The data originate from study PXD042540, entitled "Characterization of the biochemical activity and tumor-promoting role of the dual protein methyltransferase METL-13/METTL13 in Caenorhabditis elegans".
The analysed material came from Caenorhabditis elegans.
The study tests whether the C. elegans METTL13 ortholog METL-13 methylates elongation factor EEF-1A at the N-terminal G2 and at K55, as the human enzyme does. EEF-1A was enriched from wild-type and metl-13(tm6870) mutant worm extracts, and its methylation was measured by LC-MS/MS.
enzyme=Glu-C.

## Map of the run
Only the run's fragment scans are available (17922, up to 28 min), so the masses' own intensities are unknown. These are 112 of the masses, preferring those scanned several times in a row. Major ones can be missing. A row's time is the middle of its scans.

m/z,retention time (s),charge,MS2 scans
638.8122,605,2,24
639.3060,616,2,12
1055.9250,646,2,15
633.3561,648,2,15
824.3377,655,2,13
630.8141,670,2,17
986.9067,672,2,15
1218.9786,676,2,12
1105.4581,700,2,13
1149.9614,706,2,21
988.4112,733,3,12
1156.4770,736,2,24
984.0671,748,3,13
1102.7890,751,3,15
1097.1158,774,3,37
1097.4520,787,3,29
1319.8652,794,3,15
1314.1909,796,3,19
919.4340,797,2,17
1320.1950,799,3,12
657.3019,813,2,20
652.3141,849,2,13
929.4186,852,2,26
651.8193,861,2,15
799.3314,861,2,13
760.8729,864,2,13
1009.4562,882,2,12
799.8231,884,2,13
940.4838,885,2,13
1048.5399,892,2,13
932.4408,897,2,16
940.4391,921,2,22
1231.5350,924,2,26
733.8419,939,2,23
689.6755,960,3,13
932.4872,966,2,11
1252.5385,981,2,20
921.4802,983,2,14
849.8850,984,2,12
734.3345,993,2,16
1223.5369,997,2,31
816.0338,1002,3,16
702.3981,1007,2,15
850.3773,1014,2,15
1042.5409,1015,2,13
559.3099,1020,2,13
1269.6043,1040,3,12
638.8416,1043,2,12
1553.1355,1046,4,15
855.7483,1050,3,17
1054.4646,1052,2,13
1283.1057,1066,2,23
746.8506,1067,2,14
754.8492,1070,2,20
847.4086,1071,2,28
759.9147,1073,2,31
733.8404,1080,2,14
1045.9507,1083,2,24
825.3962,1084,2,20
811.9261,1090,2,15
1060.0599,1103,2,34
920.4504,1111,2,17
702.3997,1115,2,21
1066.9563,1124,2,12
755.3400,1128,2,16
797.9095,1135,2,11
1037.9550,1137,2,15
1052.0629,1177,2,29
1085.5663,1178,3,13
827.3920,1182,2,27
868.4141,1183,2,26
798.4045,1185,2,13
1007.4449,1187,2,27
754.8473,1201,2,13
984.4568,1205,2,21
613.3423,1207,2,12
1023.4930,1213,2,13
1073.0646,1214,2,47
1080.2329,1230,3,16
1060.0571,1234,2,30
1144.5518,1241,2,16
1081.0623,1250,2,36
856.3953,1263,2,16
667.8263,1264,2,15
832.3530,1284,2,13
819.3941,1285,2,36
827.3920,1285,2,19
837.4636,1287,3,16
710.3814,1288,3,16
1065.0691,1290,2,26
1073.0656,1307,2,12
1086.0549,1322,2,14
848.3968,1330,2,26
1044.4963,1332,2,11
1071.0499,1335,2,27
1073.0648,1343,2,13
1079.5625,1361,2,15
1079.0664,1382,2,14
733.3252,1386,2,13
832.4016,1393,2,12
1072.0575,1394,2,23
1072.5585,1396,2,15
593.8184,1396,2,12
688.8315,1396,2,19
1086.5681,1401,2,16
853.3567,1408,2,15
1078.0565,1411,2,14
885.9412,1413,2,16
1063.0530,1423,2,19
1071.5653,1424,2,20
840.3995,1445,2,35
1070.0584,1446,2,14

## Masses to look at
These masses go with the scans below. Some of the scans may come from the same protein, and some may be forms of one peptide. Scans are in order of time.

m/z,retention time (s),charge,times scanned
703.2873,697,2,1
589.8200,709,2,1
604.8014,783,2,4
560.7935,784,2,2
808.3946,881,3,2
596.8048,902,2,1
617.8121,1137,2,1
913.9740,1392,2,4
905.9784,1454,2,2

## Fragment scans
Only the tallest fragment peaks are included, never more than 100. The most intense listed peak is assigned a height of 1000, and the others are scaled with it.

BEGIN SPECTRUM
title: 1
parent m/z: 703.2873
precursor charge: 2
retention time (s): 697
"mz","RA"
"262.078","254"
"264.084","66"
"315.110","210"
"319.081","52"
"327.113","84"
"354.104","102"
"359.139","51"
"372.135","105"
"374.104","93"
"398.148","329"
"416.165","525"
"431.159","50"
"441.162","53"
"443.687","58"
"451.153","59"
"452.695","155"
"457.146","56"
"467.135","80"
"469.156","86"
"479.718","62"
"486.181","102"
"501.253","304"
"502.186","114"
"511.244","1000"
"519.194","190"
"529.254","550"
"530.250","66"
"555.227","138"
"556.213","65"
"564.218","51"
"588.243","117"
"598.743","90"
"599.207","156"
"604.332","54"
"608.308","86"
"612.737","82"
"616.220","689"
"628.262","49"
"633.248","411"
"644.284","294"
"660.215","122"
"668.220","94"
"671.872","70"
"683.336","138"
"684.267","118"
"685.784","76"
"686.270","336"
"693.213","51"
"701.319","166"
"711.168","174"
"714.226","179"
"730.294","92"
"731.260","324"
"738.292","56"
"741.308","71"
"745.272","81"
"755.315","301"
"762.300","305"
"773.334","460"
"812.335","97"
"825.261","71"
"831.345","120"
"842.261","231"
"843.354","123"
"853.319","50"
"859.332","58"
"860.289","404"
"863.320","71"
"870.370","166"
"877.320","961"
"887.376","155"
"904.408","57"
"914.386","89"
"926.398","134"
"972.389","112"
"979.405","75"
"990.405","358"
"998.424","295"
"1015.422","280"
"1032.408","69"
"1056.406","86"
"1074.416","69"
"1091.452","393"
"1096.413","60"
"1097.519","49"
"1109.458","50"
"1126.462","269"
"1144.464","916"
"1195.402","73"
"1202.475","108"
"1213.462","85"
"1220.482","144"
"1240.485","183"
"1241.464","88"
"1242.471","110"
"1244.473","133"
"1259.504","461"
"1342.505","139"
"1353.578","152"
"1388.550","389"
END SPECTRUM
Assignment: NAETIDENQENE
Match confidence: 99%
Ion assignments:
511.244 → b5-H2O
877.320 → y7
1144.464 → b10
616.220 → y5-NH3
529.254 → b5
773.334 → b7
633.248 → y5
860.289 → y7-NH3
1091.452 → y9
990.405 → y8
762.300 → y6
755.315 → b7-H2O
998.424 → b9-NH3
644.284 → b6
1015.422 → b9
1126.462 → b10-H2O
1240.485 → b11-H2O
887.376 → b8
1220.482 → y10
502.186 → y4-NH3
972.389 → y8-H2O
1202.475 → y10-H2O
745.272 → y6-NH3
1074.416 → y9-NH3

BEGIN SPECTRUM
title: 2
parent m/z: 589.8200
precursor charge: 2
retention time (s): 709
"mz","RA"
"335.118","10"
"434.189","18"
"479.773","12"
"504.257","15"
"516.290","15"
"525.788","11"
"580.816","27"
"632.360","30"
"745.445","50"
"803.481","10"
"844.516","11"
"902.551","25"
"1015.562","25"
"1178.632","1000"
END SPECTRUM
Assignment: YGNVIKKVEE
Match confidence: 99%
Ion assignments:
1178.632 → precursor
745.445 → y6
632.360 → y5
580.816 → precursor-H2O^2
902.551 → b8
1015.562 → y9
504.257 → y4
516.290 → b9^2
479.773 → y8^2
844.516 → y7
803.481 → b7

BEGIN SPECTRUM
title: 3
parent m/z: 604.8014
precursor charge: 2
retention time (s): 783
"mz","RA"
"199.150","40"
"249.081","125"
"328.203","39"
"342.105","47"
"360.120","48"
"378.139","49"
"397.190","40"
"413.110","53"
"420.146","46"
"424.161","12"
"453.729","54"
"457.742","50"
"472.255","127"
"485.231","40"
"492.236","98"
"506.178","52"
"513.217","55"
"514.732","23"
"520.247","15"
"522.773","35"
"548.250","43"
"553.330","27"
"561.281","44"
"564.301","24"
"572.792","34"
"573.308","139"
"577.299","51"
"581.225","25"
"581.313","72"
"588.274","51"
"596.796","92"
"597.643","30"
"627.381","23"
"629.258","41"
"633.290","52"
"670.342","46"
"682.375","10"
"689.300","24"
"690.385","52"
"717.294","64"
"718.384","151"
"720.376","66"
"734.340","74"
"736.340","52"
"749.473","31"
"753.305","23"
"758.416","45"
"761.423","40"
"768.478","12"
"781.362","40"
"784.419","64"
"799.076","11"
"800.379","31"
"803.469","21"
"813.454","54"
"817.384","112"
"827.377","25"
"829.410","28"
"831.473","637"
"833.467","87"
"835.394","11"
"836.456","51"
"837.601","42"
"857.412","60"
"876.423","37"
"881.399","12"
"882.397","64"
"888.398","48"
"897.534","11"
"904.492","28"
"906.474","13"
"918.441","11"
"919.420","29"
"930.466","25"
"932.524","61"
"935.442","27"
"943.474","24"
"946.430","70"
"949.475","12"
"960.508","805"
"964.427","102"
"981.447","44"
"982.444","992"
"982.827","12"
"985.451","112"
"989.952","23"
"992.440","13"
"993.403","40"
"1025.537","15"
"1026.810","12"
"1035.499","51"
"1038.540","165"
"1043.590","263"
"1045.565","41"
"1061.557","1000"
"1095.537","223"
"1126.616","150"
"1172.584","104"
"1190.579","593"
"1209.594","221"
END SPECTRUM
Assignment: LITKDM(ox)IETE
Match confidence: 99%
Ion assignments:
1061.557 → b9
982.444 → y8
960.508 → b8
831.473 → b7
1095.537 → y9
718.384 → b6
472.255 → b8-NH3^2
964.427 → y8-H2O
932.524 → a8
813.454 → b7-H2O
690.385 → a6
522.773 → b9-NH3^2
553.330 → b5-H2O
943.474 → b8-NH3
689.300 → y6-CH4SO
753.305 → y6
803.469 → a7
881.399 → y7
918.441 → y8-CH4SO

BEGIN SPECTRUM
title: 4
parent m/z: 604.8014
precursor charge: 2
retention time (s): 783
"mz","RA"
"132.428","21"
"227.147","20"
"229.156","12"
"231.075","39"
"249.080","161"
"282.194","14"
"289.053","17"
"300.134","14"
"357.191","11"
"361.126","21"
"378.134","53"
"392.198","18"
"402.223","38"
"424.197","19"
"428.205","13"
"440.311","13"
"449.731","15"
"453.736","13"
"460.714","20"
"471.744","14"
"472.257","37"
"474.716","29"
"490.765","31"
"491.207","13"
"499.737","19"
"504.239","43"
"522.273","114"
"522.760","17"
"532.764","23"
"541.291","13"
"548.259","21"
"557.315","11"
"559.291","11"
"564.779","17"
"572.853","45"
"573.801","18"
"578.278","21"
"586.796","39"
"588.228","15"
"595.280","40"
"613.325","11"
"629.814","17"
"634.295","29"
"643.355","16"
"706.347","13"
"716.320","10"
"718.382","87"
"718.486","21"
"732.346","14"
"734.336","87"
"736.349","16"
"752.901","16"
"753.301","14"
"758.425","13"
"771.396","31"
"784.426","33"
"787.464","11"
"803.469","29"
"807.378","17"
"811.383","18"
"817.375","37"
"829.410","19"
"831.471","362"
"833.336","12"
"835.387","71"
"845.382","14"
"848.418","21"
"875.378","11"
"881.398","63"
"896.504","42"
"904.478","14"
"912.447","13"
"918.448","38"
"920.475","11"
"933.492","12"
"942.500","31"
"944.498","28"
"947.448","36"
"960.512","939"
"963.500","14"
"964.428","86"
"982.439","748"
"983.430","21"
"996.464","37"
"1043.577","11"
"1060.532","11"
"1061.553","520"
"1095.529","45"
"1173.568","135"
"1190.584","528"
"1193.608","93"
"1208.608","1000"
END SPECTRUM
The same precursor as scan 3 and at about the same time. Recurring here: scan 3's b6, b7, b8, b9, y6, y7, y8 and y9.
Assignment: LITKDM(ox)IETE
Match confidence: 99%
Ion assignments:
1208.608 → precursor
960.512 → b8
982.439 → y8
1061.553 → b9
831.471 → b7
522.273 → b9-H2O^2
718.382 → b6
964.428 → y8-H2O
881.398 → y7
1095.529 → y9
918.448 → y8-CH4SO
942.500 → b8-H2O
803.469 → a7
548.259 → y9^2
753.301 → y6

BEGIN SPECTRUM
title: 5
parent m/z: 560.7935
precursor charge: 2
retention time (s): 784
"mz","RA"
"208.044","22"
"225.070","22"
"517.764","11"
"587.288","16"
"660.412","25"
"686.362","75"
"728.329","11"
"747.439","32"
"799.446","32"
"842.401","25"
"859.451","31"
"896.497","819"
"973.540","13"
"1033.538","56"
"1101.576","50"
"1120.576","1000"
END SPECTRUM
Assignment: SHPIVWRPE
Match confidence: 98%
Ion assignments:
896.497 → y7
686.362 → y5
1033.538 → y8
799.446 → y6
859.451 → b7-NH3
587.288 → y4
973.540 → b8

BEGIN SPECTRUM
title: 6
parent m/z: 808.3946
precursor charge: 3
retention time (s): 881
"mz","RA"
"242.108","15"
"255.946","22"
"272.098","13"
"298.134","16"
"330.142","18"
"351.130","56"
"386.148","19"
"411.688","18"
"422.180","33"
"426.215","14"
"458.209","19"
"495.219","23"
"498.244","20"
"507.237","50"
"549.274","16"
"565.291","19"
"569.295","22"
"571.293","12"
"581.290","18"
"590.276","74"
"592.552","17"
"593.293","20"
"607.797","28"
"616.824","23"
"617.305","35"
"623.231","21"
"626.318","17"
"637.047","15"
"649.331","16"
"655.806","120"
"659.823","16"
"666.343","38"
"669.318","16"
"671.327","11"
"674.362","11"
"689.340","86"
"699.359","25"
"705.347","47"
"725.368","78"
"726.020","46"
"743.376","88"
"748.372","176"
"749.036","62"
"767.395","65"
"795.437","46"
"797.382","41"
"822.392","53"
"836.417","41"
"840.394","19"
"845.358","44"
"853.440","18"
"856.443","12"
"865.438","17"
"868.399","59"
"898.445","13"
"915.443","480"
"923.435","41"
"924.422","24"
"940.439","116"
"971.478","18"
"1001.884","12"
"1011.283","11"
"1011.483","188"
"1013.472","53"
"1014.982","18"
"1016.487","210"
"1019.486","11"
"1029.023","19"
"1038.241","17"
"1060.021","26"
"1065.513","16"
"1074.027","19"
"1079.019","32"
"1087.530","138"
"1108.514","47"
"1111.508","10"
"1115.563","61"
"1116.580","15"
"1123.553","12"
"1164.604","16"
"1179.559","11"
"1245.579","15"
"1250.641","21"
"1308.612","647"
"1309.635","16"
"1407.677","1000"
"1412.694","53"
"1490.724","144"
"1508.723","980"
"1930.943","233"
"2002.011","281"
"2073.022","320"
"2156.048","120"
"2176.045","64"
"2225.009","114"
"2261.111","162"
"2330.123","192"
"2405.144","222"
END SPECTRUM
Assignment: AQDAPKEAEAPAEVTPEPVAATSSG
Match confidence: 99%
Ion assignments:
1407.677 → b14
1508.723 → b15
1308.612 → b13
915.443 → y10
2073.022 → b21
2002.011 → b20
1930.943 → b19
1016.487 → y11
2330.123 → b24-H2O
1011.483 → b10
2261.111 → b23
1490.724 → b15-H2O
1087.530 → b22^2
2156.048 → b22-H2O
940.439 → b9
689.340 → y8
590.276 → b12^2
1115.563 → y12
1412.694 → y15
1108.514 → b11
422.180 → y5
1079.019 → b22-NH3^2
593.293 → b6-H2O
581.290 → b12-H2O^2
626.318 → internal PKEAEA
1179.559 → b12
671.327 → y8-H2O
1019.486 → y21^2

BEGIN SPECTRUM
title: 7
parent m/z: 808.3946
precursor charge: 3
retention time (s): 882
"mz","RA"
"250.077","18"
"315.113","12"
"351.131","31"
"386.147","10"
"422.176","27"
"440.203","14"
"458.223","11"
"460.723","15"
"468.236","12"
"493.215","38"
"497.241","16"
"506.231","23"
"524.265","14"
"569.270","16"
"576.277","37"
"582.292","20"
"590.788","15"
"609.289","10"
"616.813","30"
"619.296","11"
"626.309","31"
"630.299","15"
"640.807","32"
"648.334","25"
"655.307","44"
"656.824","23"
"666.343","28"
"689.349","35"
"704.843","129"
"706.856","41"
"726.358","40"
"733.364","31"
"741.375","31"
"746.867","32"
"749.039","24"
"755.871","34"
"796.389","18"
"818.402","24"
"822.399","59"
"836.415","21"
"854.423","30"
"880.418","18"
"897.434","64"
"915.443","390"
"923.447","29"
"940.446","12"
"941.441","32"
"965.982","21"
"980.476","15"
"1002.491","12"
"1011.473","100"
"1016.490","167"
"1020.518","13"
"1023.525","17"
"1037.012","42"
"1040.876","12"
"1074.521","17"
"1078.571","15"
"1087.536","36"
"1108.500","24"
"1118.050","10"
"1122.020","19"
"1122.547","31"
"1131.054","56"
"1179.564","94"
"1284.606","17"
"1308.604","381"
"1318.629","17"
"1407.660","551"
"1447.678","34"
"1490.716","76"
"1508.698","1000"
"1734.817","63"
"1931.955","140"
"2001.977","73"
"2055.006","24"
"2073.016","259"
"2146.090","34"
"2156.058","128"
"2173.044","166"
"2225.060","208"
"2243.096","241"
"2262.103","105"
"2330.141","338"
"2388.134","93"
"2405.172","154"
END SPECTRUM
Same precursor as scan 6 and at about the same time. Recurring here: scan 6's b13, b14, b20, b21, b22^2, y8, y10 and y11.
Assignment: AQDAPKEAEAPAEVTPEPVAATSSG
Match confidence: 99%
Ion assignments:
1407.660 → b14
915.443 → y10
1308.604 → b13
2330.141 → b24-H2O
2073.016 → b21
2243.096 → b23-H2O
1016.490 → y11
2156.058 → b22-H2O
1011.473 → b10
1179.564 → b12
1490.716 → b15-H2O
2001.977 → b20
897.434 → y10-H2O
1734.817 → b17
1131.054 → b23^2
1037.012 → b21^2
1087.536 → b22^2
689.349 → y8
1122.547 → b23-NH3^2
818.402 → y9
2055.006 → b21-H2O
965.982 → b19^2
497.241 → b10-H2O^2
940.446 → b9
458.223 → internal KEAE

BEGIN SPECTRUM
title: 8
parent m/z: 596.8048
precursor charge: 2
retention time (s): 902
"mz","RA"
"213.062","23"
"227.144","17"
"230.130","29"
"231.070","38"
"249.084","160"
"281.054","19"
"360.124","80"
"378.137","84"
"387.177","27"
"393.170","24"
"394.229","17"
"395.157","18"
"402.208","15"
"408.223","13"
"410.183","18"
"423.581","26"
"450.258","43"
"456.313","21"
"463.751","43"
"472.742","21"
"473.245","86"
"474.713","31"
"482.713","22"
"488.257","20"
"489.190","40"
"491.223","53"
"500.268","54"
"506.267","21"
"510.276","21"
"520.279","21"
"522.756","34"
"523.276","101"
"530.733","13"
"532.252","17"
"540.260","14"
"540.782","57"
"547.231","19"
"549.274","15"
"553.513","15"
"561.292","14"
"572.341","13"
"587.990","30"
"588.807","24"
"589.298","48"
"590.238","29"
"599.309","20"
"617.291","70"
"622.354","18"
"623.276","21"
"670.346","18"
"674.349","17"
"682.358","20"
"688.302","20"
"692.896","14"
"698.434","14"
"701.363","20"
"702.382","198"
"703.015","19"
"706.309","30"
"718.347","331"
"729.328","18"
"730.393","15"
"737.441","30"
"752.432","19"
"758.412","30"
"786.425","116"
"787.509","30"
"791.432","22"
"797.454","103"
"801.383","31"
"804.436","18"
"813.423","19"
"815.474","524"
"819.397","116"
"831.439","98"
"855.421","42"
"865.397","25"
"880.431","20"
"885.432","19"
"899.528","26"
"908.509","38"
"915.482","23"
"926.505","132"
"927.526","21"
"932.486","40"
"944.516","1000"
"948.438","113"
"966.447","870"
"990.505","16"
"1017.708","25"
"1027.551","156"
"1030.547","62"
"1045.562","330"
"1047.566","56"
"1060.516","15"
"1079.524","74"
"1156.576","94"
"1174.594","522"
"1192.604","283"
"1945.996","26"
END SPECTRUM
Compared with scan 3, the neutral mass is about 15.99 Da lighter. Moved by the same mass: that scan's b6 to 702.382, b7 to 815.474, b8 to 944.516, b9 to 1045.562, y7 to 865.397.
Assignment: LITKDMIETE
Match confidence: 99%
Ion assignments:
944.516 → b8
966.447 → y8
815.474 → b7
1045.562 → b9
1192.604 → precursor
702.382 → b6
1027.551 → b9-H2O
926.505 → b8-H2O
948.438 → y8-H2O
797.454 → b7-H2O
523.276 → b9^2
1079.524 → y9
463.751 → b8-H2O^2
474.713 → y8-H2O^2
865.397 → y7
456.313 → b4
540.260 → y9^2

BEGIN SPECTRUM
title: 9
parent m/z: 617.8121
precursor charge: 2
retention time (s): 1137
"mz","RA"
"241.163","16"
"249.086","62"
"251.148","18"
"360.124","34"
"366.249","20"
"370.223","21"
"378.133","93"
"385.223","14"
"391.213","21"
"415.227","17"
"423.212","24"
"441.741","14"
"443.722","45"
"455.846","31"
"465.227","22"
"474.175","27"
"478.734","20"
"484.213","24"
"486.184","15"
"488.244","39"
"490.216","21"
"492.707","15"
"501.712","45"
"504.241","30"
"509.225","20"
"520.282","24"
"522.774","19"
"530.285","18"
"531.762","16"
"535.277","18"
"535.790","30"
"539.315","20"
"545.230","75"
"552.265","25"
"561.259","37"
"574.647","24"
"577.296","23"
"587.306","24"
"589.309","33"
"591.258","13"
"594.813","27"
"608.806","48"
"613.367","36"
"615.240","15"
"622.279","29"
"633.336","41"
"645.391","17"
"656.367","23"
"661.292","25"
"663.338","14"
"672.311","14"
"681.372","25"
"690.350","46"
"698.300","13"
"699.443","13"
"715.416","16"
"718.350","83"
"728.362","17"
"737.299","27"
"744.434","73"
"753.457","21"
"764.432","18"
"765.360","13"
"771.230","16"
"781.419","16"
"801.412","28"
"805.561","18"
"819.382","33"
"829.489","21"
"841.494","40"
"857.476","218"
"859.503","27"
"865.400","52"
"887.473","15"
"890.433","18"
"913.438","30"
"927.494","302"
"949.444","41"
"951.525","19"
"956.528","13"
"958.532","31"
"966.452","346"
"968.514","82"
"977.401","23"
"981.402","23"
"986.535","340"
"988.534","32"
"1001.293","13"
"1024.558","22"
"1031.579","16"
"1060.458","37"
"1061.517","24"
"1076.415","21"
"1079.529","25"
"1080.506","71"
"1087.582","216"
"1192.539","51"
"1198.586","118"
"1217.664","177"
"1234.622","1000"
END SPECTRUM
Relative to scan 8, this peptide measures about 42.01 Da heavier. The peaks in common include that scan's y7, y8 and y9. Shifted by that mass: that scan's b7 to 857.476, b8 to 986.535, b9 to 1087.582.
Assignment: (ac)-LITKDMIETE
Match confidence: 85%
Ion assignments:
966.452 → y8
986.535 → b8
857.476 → b7
1087.582 → b9
968.514 → b8-H2O
865.400 → y7
608.806 → precursor-H2O^2
613.367 → b5
958.532 → a8
622.279 → y5
737.299 → y6
1079.529 → y9
1061.517 → y9-H2O
829.489 → a7
535.277 → b9-H2O^2
531.762 → y9-NH3^2

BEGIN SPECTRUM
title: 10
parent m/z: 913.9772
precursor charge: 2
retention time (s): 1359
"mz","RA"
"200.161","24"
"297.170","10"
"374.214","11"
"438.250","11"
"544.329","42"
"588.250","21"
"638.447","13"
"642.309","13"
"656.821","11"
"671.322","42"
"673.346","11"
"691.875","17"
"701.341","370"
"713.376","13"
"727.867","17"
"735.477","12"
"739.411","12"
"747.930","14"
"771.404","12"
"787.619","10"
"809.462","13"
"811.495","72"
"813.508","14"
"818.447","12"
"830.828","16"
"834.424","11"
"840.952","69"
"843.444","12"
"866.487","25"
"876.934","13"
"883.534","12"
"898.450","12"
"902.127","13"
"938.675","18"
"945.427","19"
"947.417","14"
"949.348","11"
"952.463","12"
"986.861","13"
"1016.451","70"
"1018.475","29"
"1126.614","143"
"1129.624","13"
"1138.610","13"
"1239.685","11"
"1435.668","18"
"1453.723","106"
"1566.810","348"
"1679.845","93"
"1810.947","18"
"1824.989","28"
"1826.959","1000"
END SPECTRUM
Assignment: GQRMDIPM(ox)APGLGLLLE
Match confidence: 90%
Ion assignments:
701.341 → b6
1566.810 → b15
1126.614 → y11
1453.723 → b14
811.495 → y8
1016.451 → b9
544.329 → y5
588.250 → b5
945.427 → b8
642.309 → b12^2
952.463 → b9-CH4SO
673.346 → a6
1239.685 → y12

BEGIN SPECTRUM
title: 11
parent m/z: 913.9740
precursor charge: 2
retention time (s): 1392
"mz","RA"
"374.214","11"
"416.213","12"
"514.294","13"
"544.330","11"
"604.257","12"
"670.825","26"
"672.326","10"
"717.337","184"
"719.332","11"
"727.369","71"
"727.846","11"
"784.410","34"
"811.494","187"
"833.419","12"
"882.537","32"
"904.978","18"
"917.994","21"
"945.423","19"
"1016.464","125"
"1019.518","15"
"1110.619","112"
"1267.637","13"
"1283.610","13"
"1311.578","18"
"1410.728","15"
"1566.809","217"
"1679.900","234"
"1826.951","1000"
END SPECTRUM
The same precursor as scan 10. A modification may sit on another residue here, which would move the fragments between the two sites. The peaks in common include that scan's b8, b9, b15, y5 and y8.
Assignment: GQRM(ox)DIPMAPGLGLLLE
Match confidence: 99%
Ion assignments:
1826.951 → precursor
1679.900 → b16
1566.809 → b15
811.494 → y8
717.337 → b6
1016.464 → b9
1110.619 → y11
727.369 → b14^2
882.537 → y9
670.825 → b13^2
945.423 → b8
904.978 → precursor-H2O^2
1283.610 → b12
604.257 → b5
544.330 → y5

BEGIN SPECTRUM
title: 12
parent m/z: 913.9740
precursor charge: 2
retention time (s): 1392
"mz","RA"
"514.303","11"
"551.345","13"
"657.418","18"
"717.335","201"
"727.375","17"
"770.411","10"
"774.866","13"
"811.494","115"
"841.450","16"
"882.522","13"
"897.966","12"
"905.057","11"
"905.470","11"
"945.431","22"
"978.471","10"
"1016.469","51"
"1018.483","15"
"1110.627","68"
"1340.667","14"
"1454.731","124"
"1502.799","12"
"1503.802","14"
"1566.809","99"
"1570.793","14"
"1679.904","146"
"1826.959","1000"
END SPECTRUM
The same precursor as scan 11 and at about the same time. The peaks in common include that scan's b8, b9, b14^2, b15, b16, y8, y9 and y11.
Assignment: GQRM(ox)DIPMAPGLGLLLE
Match confidence: 99%
Ion assignments:
1826.959 → precursor
717.335 → b6
1679.904 → b16
811.494 → y8
1566.809 → b15
1110.627 → y11
1016.469 → b9
945.431 → b8
657.418 → y6
727.375 → b14^2
1340.667 → b13
882.522 → y9
905.470 → precursor-NH3^2

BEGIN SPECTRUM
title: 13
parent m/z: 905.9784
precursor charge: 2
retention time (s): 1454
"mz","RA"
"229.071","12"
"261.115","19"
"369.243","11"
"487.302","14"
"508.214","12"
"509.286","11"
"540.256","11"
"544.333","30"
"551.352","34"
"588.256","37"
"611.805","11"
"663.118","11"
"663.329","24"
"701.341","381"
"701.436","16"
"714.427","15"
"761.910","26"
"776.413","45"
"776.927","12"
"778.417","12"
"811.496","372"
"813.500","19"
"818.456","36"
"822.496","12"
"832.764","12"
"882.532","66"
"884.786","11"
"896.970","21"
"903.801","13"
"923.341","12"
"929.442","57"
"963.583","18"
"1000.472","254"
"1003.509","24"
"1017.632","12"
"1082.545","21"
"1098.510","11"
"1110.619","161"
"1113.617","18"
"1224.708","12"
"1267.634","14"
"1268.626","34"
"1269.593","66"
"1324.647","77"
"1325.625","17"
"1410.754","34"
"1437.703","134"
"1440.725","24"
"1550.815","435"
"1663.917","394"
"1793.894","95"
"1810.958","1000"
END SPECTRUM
Against scan 11, this peptide measures about 15.99 Da lighter. The peaks in common include that scan's y5, y8, y9 and y11. Shifted by that mass: that scan's b5 to 588.256, b6 to 701.341, b8 to 929.442, b9 to 1000.472, b12 to 1267.634.
Assignment: GQRMDIPMAPGLGLLLE
Match confidence: 99%
Ion assignments:
1810.958 → precursor
1550.815 → b15
1663.917 → b16
701.341 → b6
811.496 → y8
1000.472 → b9
1110.619 → y11
1324.647 → b13
882.532 → y9
929.442 → b8
588.256 → b5
551.352 → internal PGLGLL
544.333 → y5
896.970 → precursor-H2O^2
714.427 → y7
1267.634 → b12
540.256 → b10-H2O^2

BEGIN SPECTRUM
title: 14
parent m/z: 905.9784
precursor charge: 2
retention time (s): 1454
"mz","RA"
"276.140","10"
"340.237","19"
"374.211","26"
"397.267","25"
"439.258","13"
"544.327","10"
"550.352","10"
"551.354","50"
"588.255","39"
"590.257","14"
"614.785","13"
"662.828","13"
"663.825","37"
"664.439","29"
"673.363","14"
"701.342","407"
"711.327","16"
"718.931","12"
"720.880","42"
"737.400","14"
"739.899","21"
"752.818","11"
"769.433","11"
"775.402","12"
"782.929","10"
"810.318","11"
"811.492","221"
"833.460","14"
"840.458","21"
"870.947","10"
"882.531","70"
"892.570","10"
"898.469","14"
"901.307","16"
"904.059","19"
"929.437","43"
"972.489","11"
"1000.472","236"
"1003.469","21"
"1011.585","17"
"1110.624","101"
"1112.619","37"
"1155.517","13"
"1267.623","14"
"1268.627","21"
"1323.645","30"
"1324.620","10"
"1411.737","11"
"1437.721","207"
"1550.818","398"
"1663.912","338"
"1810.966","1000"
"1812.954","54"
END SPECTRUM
The same precursor as scan 13 and at about the same time. Recurring here: scan 13's b9, b12, b15, b16, y5, y8, y9 and y11.
Assignment: GQRMDIPMAPGLGLLLE
Match confidence: 99%
Ion assignments:
1810.966 → precursor
701.342 → b6
1550.818 → b15
1663.912 → b16
1000.472 → b9
811.492 → y8
1437.721 → b14
1110.624 → y11
882.531 → y9
551.354 → internal PGLGLL
929.437 → b8
588.255 → b5
1268.627 → b12 iso1
1267.623 → b12
662.828 → b13^2
544.327 → y5

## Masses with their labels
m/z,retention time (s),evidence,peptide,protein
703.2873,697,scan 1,NAETIDENQENE,dnj-10
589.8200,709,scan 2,YGNVIKKVEE,plrg-1
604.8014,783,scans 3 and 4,LITKDM(ox)IETE,pus-1
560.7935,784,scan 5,SHPIVWRPE,plrg-1
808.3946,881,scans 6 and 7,AQDAPKEAEAPAEVTPEPVAATSSG,pus-1
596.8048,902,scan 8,LITKDMIETE,pus-1
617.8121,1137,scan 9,(ac)-LITKDMIETE,pus-1
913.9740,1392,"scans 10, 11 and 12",GQRM(ox)DIPMAPGLGLLLE,pus-1
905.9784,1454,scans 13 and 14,GQRMDIPMAPGLGLLLE,pus-1

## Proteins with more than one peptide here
- Scans 2 and 5: 2 peptides of Pleiotropic regulator 1 (plrg-1, G5EEL2). These scans cover residues 74-83 and 479-487 of its 494 residues.
- Scans 3, 4, 6, 7, 8, 9, 10, 11, 12, 13 and 14: 3 peptides of Pseudouridylate synthase 1 homolog (pus-1, Q9XXN0). These scans cover residues 276-292, 328-337 and 391-415 of its 415 residues.